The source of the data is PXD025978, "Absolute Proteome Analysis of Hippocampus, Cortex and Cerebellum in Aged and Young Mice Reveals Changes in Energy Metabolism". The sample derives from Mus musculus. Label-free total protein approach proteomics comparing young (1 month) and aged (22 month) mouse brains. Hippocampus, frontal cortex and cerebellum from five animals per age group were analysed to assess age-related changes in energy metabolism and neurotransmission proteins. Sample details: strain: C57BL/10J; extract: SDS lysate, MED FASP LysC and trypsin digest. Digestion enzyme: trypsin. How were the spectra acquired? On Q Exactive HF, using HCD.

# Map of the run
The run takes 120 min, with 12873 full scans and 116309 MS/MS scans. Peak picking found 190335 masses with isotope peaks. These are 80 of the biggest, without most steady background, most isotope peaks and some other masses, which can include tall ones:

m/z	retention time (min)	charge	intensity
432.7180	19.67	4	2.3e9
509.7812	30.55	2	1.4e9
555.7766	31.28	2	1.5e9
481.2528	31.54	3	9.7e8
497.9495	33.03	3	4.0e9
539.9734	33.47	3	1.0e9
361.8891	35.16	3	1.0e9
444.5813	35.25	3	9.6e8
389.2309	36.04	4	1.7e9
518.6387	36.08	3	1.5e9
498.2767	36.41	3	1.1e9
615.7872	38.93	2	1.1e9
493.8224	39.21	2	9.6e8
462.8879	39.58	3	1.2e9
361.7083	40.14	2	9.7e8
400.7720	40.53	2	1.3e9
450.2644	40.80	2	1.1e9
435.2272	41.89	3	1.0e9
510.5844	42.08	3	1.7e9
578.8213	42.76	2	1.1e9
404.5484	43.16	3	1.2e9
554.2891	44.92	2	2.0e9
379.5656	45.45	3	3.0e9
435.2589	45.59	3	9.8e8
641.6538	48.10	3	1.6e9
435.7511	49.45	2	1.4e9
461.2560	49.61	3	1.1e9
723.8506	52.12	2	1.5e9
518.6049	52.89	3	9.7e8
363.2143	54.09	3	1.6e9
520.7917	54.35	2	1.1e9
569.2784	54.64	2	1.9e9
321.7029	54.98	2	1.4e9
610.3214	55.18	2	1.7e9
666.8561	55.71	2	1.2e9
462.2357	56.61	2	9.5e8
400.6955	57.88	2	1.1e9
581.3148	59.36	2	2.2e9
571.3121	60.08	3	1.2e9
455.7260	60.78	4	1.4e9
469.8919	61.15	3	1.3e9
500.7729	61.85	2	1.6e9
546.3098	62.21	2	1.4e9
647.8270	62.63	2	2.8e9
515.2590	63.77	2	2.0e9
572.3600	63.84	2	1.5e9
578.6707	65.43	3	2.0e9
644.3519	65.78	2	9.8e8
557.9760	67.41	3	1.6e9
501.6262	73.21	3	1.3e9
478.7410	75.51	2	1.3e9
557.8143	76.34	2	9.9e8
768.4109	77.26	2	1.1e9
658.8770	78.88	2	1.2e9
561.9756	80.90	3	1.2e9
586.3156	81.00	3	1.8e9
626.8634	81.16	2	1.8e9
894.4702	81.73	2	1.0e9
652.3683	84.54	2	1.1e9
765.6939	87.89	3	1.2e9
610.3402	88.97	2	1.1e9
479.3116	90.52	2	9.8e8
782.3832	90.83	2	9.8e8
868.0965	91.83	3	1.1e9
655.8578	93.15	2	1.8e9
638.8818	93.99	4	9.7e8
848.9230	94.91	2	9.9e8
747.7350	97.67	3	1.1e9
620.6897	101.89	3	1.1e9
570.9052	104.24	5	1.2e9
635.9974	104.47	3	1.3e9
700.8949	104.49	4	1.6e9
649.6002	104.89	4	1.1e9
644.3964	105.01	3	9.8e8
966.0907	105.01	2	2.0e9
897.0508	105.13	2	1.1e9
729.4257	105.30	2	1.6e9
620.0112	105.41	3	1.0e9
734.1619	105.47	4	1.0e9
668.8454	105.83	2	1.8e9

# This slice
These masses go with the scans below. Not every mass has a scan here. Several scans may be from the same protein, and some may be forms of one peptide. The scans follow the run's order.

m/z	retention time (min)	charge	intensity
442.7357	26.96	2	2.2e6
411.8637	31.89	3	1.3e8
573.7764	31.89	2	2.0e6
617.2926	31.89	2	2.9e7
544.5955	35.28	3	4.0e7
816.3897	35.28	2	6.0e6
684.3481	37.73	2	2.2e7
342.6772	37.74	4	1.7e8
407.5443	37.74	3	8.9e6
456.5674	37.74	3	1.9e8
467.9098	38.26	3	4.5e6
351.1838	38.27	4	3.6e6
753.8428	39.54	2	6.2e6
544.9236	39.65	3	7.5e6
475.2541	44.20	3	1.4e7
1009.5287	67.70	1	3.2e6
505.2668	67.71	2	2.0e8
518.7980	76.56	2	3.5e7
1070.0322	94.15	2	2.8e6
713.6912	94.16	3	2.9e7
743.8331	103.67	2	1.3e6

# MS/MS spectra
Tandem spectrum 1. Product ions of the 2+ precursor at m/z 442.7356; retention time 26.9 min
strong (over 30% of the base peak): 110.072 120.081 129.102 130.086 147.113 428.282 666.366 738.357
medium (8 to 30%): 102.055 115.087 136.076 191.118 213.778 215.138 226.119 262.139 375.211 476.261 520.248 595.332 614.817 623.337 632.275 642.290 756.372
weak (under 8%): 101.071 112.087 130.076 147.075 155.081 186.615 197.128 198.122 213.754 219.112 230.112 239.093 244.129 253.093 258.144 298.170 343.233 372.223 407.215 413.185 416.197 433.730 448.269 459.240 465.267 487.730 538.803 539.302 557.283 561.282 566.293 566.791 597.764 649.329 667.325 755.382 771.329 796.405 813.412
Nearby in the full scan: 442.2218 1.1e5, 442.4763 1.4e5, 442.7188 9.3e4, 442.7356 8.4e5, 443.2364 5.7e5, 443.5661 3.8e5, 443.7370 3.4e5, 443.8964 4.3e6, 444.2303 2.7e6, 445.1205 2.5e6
Interpretation: AFRTFDK 98%
Annotation: 147.113 y1, 262.139 y2, 666.366 y5, 813.412 y6, 407.215 y6++, 219.112 b2, 375.211 b3, 476.261 b4, 623.337 b5, 738.357 b6, 129.102 y1-H2O, 130.086 y1-NH3, 244.129 y2-H2O, 649.329 y5-NH3, 796.405 y6-NH3, 459.240 b4-NH3, 191.118 a2, 448.269 a4, 595.332 a5, 433.730 prec-H2O++, 520.248 internal-RTFD, 112.087 imm(R-NH3), 120.081 imm(F)

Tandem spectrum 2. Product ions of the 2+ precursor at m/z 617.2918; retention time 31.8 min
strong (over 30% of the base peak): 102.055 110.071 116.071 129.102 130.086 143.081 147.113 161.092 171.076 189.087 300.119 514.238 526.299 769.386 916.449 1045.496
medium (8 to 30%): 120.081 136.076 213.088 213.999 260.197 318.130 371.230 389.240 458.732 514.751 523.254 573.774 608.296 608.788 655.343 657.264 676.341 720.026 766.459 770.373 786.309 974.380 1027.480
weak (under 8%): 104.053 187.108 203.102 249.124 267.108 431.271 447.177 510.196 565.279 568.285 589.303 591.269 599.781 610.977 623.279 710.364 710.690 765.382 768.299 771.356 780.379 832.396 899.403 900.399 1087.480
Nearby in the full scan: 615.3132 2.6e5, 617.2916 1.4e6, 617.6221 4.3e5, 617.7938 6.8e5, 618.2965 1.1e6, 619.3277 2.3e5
Interpretation: STEFNEHELK 99%
Annotation: 147.113 y1, 260.197 y2, 389.240 y3, 526.299 y4, 655.343 y5, 769.386 y6, 916.449 y7, 458.732 y7++, 1045.496 y8, 523.254 y8++, 573.774 y9++, 189.087 b2, 318.130 b3, 974.380 b8, 1087.480 b9, 129.102 y1-H2O, 130.086 y1-NH3, 371.230 y3-H2O, 1027.480 y8-H2O, 171.076 b2-H2O, 300.119 b3-H2O, 161.092 a2, 267.108 internal-EH, 510.196 internal-NEHE, 102.055 imm(E), 110.071 imm(H), 120.081 imm(F)

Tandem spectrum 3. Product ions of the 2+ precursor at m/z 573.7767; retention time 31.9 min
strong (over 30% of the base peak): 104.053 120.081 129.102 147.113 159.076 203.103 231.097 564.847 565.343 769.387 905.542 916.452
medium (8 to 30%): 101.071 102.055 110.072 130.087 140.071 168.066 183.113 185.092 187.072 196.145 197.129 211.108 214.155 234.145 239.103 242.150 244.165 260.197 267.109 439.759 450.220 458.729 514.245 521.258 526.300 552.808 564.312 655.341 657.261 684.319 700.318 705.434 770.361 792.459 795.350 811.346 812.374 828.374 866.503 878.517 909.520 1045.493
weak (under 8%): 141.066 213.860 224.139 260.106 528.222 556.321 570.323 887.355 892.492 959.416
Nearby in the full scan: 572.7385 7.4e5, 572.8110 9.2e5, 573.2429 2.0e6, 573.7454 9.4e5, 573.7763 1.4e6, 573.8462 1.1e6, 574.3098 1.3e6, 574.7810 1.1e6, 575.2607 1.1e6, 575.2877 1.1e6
Compared with scan 2, the neutral mass is about 87.03 Da lighter. The two peak together, so the shorter may have broken off the longer in the ion source. The peaks in common include scan 2's y1, y2, y4, y5, y6, y7, y7++ and y8. Shifted by that mass: that scan's b3 to 231.097 (b2 here), b8 to 887.355 (b7 here).
Interpretation: TEFNEHELK 99%
Annotation: 147.113 y1, 260.197 y2, 526.300 y4, 655.341 y5, 769.387 y6, 916.452 y7, 458.729 y7++, 1045.493 y8, 231.097 b2, 887.355 b7, 129.102 y1-H2O, 130.087 y1-NH3, 450.220 y7-NH3++, 514.245 y8-H2O++, 203.103 a2, 267.109 internal-EH, 528.222 internal-FNEH, 102.055 imm(E), 110.072 imm(H), 120.081 imm(F)

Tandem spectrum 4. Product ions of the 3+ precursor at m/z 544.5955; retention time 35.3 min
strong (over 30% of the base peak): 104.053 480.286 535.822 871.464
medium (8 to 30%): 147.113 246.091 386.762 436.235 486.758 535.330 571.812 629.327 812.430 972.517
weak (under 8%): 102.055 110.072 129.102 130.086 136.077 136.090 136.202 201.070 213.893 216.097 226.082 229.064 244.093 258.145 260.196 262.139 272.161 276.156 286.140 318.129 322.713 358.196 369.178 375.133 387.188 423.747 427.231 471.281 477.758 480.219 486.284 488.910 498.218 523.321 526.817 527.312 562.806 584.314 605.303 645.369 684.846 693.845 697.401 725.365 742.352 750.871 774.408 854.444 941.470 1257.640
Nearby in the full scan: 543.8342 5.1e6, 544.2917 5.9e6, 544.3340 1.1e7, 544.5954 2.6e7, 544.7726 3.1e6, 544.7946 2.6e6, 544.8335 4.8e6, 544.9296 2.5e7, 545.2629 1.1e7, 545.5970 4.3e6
Interpretation: MNEDGLTPEQRVDK 99%
Annotation: 147.113 y1, 262.139 y2, 645.369 y5, 774.408 y6, 871.464 y7, 436.235 y7++, 972.517 y8, 486.758 y8++, 571.812 y10++, 1257.640 y11, 629.327 y11++, 693.845 y12++, 750.871 y13++, 246.091 b2, 375.133 b3, 129.102 y1-H2O, 130.086 y1-NH3, 854.444 y7-NH3, 427.231 y7-H2O++, 477.758 y8-H2O++, 562.806 y10-H2O++, 684.846 y12-H2O++, 742.352 y13-NH3++, 229.064 b2-NH3, 216.097 internal-NE-CO, 226.082 internal-NE-H2O, 244.093 internal-NE, 272.161 internal-GLT, 286.140 internal-DGL, 387.188 internal-DGLT, 102.055 imm(E), 104.053 imm(M)
Likely also present: RDLAGALDEK/2 at m/z 544.29, with 276.156 y2, 584.314 b6, 697.401 b7, 812.430 b8, 941.470 b9

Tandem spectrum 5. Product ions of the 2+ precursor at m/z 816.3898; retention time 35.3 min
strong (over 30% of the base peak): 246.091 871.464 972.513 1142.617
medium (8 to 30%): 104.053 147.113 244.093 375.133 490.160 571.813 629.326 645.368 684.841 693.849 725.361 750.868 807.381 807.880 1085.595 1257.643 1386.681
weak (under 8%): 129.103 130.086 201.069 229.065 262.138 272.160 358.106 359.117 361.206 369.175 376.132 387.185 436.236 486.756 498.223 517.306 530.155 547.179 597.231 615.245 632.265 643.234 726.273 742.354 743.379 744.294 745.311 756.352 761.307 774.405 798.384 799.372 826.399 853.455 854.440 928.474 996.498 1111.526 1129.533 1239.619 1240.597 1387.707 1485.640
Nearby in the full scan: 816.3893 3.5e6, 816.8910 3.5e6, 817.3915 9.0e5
Same neutral mass as scan 4, at another charge and at about the same time. Shared peaks include that scan's y7++, y8, y8++, y10++, y11, y11++, y12++ and y13++.
Interpretation: MNEDGLTPEQRVDK 99%
Annotation: 147.113 y1, 262.138 y2, 361.206 y3, 517.306 y4, 645.368 y5, 774.405 y6, 871.464 y7, 436.236 y7++, 972.513 y8, 486.756 y8++, 1085.595 y9, 1142.617 y10, 571.813 y10++, 1257.643 y11, 629.326 y11++, 1386.681 y12, 693.849 y12++, 750.868 y13++, 246.091 b2, 375.133 b3, 490.160 b4, 547.179 b5, 761.307 b7, 129.103 y1-H2O, 130.086 y1-NH3, 853.455 y7-H2O, 854.440 y7-NH3, 1239.619 y11-H2O, 684.841 y12-H2O++, 742.354 y13-NH3++, 229.065 b2-NH3, 358.106 b3-NH3, 530.155 b5-NH3, 643.234 b6-NH3, 744.294 b7-NH3, 807.381 prec-H2O++, 807.880 prec-NH3++, 244.093 internal-NE, 272.160 internal-GLT, 359.117 internal-NED, 387.185 internal-DGLT, 725.361 internal-PEQRVD, 104.053 imm(M)

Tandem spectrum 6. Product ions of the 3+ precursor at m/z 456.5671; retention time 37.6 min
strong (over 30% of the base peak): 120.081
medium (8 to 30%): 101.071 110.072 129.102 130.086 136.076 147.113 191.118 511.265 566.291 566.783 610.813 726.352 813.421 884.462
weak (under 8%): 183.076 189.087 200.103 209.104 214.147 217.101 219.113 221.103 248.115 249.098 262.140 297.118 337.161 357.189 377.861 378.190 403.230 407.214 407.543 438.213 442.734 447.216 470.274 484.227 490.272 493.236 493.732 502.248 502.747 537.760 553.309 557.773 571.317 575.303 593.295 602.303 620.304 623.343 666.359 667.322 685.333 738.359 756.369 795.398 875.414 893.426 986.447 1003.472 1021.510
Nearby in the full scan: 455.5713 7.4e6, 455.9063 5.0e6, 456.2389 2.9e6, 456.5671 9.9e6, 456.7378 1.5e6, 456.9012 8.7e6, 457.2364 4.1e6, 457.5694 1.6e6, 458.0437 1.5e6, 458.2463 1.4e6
Relative to scan 1, the neutral mass is about 483.22 Da heavier. The peaks in common include scan 1's y1, y2, y5, y6 and y6++.
Interpretation: FAQHAFRTFDK 99%
Annotation: 147.113 y1, 262.140 y2, 666.359 y5, 813.421 y6, 407.214 y6++, 884.462 y7, 442.734 y7++, 1021.510 y8, 511.265 y8++, 610.813 y10++, 407.543 y10+++, 219.113 b2, 484.227 b4, 129.102 y1-H2O, 130.086 y1-NH3, 493.236 y4-NH3, 502.747 y8-NH3++, 566.291 y9-H2O++, 566.783 y9-NH3++, 602.303 y10-NH3++, 191.118 a2, 200.103 internal-AQ, 209.104 internal-HA, 337.161 internal-AQH, 101.071 imm(Q), 110.072 imm(H), 120.081 imm(F)
Likely also present: RAEITPMYGAQK/3 at m/z 455.57, with 357.189 b3, 403.230 y4, 470.274 b4, 571.317 b5

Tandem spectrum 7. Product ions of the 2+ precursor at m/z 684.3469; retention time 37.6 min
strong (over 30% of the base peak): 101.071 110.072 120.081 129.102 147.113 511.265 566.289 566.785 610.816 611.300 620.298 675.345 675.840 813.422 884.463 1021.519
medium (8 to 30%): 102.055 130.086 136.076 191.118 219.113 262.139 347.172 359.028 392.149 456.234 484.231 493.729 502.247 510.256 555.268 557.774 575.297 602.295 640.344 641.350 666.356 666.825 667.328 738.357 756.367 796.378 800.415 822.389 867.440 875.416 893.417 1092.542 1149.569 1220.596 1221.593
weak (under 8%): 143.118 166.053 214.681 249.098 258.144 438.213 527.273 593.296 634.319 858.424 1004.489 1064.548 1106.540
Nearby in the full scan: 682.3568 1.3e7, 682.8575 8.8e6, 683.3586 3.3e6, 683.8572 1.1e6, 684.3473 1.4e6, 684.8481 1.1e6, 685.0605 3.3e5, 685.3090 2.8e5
Same neutral mass as scan 6, at another charge and at about the same time. The peaks in common include scan 6's y1, y2, y5, y6, y7, y8, y8++ and y10++.
Interpretation: FAQHAFRTFDK 99%
Annotation: 147.113 y1, 262.139 y2, 510.256 y4, 666.356 y5, 813.422 y6, 884.463 y7, 1021.519 y8, 511.265 y8++, 1149.569 y9, 575.297 y9++, 1220.596 y10, 610.816 y10++, 219.113 b2, 347.172 b3, 484.231 b4, 555.268 b5, 858.424 b7, 1106.540 b9, 1221.593 b10, 611.300 b10++, 129.102 y1-H2O, 130.086 y1-NH3, 867.440 y7-NH3, 1004.489 y8-NH3, 566.289 y9-H2O++, 566.785 y9-NH3++, 602.295 b10-H2O++, 191.118 a2, 456.234 a4, 527.273 a5, 675.345 prec-H2O++, 675.840 prec-NH3++, 101.071 imm(Q), 110.072 imm(H), 120.081 imm(F)

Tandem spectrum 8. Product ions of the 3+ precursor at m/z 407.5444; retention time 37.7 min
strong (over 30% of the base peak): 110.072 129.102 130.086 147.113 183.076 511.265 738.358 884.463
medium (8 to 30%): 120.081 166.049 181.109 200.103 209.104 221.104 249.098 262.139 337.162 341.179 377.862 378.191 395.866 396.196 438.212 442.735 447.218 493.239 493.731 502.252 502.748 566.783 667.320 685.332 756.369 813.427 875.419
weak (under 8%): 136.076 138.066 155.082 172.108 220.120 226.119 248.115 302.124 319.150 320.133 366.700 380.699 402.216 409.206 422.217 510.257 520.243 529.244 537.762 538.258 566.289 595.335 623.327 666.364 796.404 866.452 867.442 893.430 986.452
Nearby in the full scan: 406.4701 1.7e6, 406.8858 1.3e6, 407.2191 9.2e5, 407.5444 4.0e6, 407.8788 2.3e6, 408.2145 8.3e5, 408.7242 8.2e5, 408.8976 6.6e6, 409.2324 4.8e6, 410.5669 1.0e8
Compared with scan 7, this peptide measures about 147.07 Da lighter. The two peak together, so the shorter may have broken off the longer in the ion source. Shared peaks include that scan's y1, y2, y4, y5, y6, y7 and y8++. Shifted by that mass, divided by the ion's charge: scan 7's b3 to 200.103 (b2 here), b4 to 337.162 (b3 here), b10++ to 537.762 (b9++ here).
Interpretation: AQHAFRTFDK 99%
Annotation: 147.113 y1, 262.139 y2, 409.206 y3, 510.257 y4, 666.364 y5, 813.427 y6, 884.463 y7, 442.735 y7++, 511.265 y8++, 341.179 y8+++, 200.103 b2, 337.162 b3, 537.762 b9++, 129.102 y1-H2O, 130.086 y1-NH3, 796.404 y6-NH3, 866.452 y7-H2O, 867.442 y7-NH3, 502.748 y8-NH3++, 566.289 y9-H2O++, 566.783 y9-NH3++, 183.076 b2-NH3, 319.150 b3-H2O, 320.133 b3-NH3, 529.244 b9-NH3++, 172.108 a2, 181.109 internal-HA-CO, 209.104 internal-HA, 110.072 imm(H), 120.081 imm(F)

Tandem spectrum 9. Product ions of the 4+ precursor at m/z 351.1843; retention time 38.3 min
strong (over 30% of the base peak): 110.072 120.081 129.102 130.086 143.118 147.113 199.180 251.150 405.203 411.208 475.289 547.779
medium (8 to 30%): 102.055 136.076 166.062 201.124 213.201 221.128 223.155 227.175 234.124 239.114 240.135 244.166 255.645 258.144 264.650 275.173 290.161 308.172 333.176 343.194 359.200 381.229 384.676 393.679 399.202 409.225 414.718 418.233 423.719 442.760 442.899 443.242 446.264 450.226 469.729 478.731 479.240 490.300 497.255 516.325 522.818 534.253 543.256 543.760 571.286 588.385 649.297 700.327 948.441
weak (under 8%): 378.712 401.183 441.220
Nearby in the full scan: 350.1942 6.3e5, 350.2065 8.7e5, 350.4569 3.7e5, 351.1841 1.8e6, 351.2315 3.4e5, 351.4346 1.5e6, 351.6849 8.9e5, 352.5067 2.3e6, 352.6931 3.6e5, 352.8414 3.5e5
Interpretation: GLHTFERDLGEK 99%
Annotation: 147.113 y1, 333.176 y3, 446.264 y4, 359.200 y6++, 423.719 y7++, 497.255 y8++, 547.779 y9++, 411.208 y10+++, 308.172 b3, 409.225 b4, 478.731 b8++, 129.102 y1-H2O, 130.086 y1-NH3, 258.144 y2-H2O, 414.718 y7-H2O++, 290.161 b3-H2O, 469.729 b8-H2O++, 143.118 a2, 223.155 internal-LH-CO, 239.114 internal-HT, 251.150 internal-LH, 102.055 imm(E), 110.072 imm(H), 120.081 imm(F)

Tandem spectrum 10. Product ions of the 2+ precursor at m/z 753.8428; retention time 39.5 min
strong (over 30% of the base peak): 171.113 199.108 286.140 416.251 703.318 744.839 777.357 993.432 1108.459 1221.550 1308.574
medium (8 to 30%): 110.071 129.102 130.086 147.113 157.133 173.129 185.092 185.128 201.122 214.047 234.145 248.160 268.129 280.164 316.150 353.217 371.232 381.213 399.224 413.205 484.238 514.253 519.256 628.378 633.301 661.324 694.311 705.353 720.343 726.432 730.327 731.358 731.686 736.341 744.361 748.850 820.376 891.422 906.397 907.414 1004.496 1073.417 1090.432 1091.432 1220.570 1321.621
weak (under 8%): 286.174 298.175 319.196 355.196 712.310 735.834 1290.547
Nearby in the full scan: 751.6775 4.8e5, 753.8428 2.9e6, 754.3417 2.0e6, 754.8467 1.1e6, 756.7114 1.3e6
Interpretation: TPSLDSEGSNCPATK 99%
Annotation: 147.113 y1, 248.160 y2, 319.196 y3, 416.251 y4, 519.256 y5, 633.301 y6, 777.357 y8, 906.397 y9, 993.432 y10, 1108.459 y11, 1221.550 y12, 1308.574 y13, 703.318 y14++, 199.108 b2, 286.140 b3, 399.224 b4, 514.253 b5, 730.327 b7, 1091.432 b11, 129.102 y1-H2O, 130.086 y1-NH3, 694.311 y14-H2O++, 268.129 b3-H2O, 381.213 b4-H2O, 712.310 b7-H2O, 1073.417 b11-H2O, 171.113 a2, 371.232 a4, 744.839 prec-H2O++, 173.129 internal-SL-CO, 185.092 internal-PS, 201.122 internal-SL, 280.164 internal-PSL-H2O, 298.175 internal-PSL, 316.150 internal-SLD, 413.205 internal-PSLD

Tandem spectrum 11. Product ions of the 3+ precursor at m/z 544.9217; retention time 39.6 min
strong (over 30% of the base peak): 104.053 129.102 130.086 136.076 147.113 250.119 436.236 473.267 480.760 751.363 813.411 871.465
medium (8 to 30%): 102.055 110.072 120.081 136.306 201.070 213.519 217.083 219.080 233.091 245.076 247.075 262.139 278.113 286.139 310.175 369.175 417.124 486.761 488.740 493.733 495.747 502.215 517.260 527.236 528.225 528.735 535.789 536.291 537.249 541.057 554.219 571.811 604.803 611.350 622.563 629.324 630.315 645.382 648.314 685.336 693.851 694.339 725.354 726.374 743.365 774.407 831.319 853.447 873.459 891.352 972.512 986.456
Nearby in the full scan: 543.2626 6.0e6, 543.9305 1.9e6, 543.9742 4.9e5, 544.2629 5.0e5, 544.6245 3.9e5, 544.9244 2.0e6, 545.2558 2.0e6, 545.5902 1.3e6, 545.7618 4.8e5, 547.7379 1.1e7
Relative to scan 5, the neutral mass is about 0.98 Da heavier. Shared peaks include scan 5's y6, y7, y7++, y8, y8++, y10++, y11++ and y12++. Shifted by that mass, divided by the ion's charge: scan 5's b2 to 247.075, y13++ to 751.363.
Interpretation: MN[+0.9840]EDGLTPEQRVDK 99%
Annotation: 147.113 y1, 262.139 y2, 774.407 y6, 871.465 y7, 436.236 y7++, 972.512 y8, 486.761 y8++, 571.811 y10++, 629.324 y11++, 693.851 y12++, 751.363 y13++, 247.075 b2, 129.102 y1-H2O, 130.086 y1-NH3, 853.447 y7-H2O, 685.336 y12-NH3++, 219.080 a2, 217.083 internal-N[+0.9840]E-CO, 245.076 internal-N[+0.9840]E, 286.139 internal-DGL, 417.124 internal-N[+0.9840]EDG, 725.354 internal-PEQRVD, 102.055 imm(E), 104.053 imm(M)

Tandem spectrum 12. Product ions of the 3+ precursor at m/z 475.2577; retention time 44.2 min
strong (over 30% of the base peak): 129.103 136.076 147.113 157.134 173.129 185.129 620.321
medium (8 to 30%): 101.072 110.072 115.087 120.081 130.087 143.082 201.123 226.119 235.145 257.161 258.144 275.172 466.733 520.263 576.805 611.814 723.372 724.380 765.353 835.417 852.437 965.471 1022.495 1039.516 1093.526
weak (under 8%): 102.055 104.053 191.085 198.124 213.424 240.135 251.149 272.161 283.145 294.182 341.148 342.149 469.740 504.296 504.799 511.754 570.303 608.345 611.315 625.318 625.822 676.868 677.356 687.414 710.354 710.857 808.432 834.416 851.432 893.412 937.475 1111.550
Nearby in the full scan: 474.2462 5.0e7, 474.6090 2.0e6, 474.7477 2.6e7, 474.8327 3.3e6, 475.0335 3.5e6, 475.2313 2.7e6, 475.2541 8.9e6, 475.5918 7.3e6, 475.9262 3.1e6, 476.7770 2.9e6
Interpretation: ALSITSRGSFEQK 99%
Annotation: 147.113 y1, 275.172 y2, 851.432 y7, 469.740 y8++, 1039.516 y9, 520.263 y9++, 576.805 y10++, 620.321 y11++, 676.868 y12++, 185.129 b2, 272.161 b3, 129.103 y1-H2O, 130.087 y1-NH3, 257.161 y2-H2O, 258.144 y2-NH3, 834.416 y7-NH3, 1022.495 y9-NH3, 511.754 y9-NH3++, 611.315 y11-H2O++, 611.814 y11-NH3++, 157.134 a2, 173.129 internal-LS-CO, 201.123 internal-LS, 101.072 imm(Q), 102.055 imm(E), 120.081 imm(F)

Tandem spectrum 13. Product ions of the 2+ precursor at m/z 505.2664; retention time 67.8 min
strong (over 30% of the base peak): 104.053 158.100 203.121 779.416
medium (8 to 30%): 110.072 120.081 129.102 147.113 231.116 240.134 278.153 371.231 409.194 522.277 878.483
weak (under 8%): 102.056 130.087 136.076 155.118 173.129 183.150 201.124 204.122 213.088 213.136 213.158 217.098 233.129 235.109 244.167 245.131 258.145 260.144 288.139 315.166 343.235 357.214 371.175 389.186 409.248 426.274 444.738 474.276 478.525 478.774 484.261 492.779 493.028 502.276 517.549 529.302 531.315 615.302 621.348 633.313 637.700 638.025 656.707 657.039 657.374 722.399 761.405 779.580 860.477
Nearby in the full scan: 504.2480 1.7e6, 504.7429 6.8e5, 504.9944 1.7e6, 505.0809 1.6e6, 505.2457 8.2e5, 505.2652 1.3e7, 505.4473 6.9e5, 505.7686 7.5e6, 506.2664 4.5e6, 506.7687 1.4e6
Interpretation: MVGTVIMMK 99%
Annotation: 147.113 y1, 278.153 y2, 409.194 y3, 522.277 y4, 621.348 y5, 722.399 y6, 779.416 y7, 878.483 y8, 231.116 b2, 288.139 b3, 389.186 b4, 129.102 y1-H2O, 130.087 y1-NH3, 761.405 y7-H2O, 860.477 y8-H2O, 371.175 b4-H2O, 203.121 a2, 260.144 a3, 173.129 internal-TV-CO, 201.124 internal-TV, 213.158 internal-VI, 240.134 internal-VGT-H2O, 245.131 internal-IM, 258.145 internal-VGT, 357.214 internal-VGTV, 371.231 internal-GTVI, 104.053 imm(M)

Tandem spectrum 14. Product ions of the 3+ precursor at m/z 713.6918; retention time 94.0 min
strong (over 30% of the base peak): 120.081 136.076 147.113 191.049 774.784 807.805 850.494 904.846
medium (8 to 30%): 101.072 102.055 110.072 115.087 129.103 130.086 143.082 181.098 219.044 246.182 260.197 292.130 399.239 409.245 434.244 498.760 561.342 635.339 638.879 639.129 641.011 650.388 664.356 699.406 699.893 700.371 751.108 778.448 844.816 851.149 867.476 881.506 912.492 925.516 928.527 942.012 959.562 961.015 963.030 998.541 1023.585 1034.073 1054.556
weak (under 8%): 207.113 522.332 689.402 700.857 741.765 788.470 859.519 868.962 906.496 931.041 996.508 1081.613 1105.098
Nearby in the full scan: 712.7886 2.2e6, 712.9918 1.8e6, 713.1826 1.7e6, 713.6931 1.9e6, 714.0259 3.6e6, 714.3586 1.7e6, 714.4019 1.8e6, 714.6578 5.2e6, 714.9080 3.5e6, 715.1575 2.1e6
Interpretation: DCPSGRLNLEEFQQLYVK 99%
Annotation: 147.113 y1, 246.182 y2, 409.245 y3, 522.332 y4, 650.388 y5, 778.448 y6, 925.516 y7, 1054.556 y8, 912.492 y15++, 961.015 y16++, 641.011 y16+++, 219.044 b2, 129.103 y1-H2O, 130.086 y1-NH3, 191.049 a2, 101.072 imm(Q), 102.055 imm(E), 120.081 imm(F), 136.076 imm(Y)

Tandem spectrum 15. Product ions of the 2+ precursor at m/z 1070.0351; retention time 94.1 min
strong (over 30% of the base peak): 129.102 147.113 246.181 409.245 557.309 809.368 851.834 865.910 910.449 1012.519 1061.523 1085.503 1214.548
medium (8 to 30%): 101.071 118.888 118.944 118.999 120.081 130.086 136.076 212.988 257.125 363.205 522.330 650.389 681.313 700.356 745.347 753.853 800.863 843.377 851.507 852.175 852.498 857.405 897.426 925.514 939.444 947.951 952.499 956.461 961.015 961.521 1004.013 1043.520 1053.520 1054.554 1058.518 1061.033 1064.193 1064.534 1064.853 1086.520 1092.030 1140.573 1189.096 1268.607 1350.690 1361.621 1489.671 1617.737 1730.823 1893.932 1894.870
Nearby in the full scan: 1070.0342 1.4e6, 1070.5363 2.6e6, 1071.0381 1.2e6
Same neutral mass as scan 14, in a different charge state and at about the same time. Shared peaks include scan 14's y1, y2, y3, y4, y5, y7, y8 and y16++.
Interpretation: DCPSGRLNLEEFQQLYVK 99%
Annotation: 147.113 y1, 246.181 y2, 409.245 y3, 522.330 y4, 650.389 y5, 925.514 y7, 1054.554 y8, 961.015 y16++, 1012.519 y17++, 843.377 b8, 956.461 b9, 1085.503 b10, 1214.548 b11, 1361.621 b12, 681.313 b12++, 1489.671 b13, 745.347 b13++, 1617.737 b14, 809.368 b14++, 1730.823 b15, 865.910 b15++, 129.102 y1-H2O, 130.086 y1-NH3, 952.499 y16-NH3++, 1004.013 y17-NH3++, 939.444 b9-NH3, 800.863 b14-NH3++, 857.405 b15-NH3++, 1061.033 prec-H2O++, 1061.523 prec-NH3++, 257.125 internal-QQ, 101.071 imm(Q), 120.081 imm(F), 136.076 imm(Y), 961.521 y16++ iso1

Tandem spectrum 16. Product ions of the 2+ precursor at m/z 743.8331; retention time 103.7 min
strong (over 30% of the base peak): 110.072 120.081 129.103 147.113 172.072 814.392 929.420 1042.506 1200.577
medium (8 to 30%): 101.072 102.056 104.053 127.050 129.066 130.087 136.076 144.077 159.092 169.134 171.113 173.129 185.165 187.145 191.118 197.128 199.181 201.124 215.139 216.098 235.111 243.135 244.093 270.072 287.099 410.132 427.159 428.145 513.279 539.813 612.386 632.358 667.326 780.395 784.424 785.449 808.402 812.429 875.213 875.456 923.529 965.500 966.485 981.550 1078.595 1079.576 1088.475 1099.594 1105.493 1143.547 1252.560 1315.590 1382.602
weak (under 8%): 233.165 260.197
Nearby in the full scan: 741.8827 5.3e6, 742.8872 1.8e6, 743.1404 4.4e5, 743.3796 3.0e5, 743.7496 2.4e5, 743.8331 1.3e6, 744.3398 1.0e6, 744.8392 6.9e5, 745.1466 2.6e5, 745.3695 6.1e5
Interpretation: NGDGTIDFREFIC 99%
Annotation: 235.111 y2, 667.326 y5, 814.392 y6, 929.420 y7, 1042.506 y8, 1143.547 y9, 1200.577 y10, 1315.590 y11, 172.072 b2, 287.099 b3, 1105.493 b10, 1252.560 b11, 270.072 b3-NH3, 427.159 b5-H2O, 428.145 b5-NH3, 1088.475 b10-NH3, 144.077 a2, 187.145 internal-TI-CO, 197.128 internal-TI-H2O, 215.139 internal-TI, 102.056 imm(E), 120.081 imm(F)

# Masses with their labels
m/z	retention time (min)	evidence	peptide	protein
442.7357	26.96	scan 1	AFRTFDK	Vsnl1 (or a close relative)
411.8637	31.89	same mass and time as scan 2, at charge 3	STEFNEHELK	Vsnl1
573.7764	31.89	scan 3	TEFNEHELK	Vsnl1
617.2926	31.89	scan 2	STEFNEHELK	Vsnl1
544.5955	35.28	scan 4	MNEDGLTPEQRVDK	Vsnl1
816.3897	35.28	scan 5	MNEDGLTPEQRVDK	Vsnl1
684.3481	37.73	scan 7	FAQHAFRTFDK	Vsnl1 (or a close relative)
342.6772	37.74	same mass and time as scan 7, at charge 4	FAQHAFRTFDK	Vsnl1 (or a close relative)
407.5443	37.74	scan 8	AQHAFRTFDK	Vsnl1 (or a close relative)
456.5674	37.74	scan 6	FAQHAFRTFDK	Vsnl1 (or a close relative)
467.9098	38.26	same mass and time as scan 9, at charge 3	GLHTFERDLGEK	Agrn
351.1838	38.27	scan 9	GLHTFERDLGEK	Agrn
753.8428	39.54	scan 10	TPSLDSEGSNCPATK	Agrn
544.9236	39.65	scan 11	MN[+0.9840]EDGLTPEQRVDK	Vsnl1
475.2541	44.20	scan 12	ALSITSRGSFEQK	Vsnl1
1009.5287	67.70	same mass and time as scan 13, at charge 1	MVGTVIMMK	Vsnl1
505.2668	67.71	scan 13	MVGTVIMMK	Vsnl1
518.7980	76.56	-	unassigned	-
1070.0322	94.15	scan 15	DCPSGRLNLEEFQQLYVK	Vsnl1
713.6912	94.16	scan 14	DCPSGRLNLEEFQQLYVK	Vsnl1
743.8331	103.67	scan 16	NGDGTIDFREFIC	Vsnl1 (or a close relative)

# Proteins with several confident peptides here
- Scans 1, 2, 3, 4, 5, 6, 7, 8, 11, 12, 13, 14, 15 and 16: 10 peptides of Visinin-like protein 1 (Vsnl1, P62761). These scans cover residues 19-28, 37-54, 64-100 and 131-153 of its 191 residues. 4 of the peptides could also come from a close relative.
- Scans 9 and 10: 2 peptides of Agrin (Agrn, M0QWP1). These scans cover residues 1109-1123 and 1639-1650 of its 2034 residues.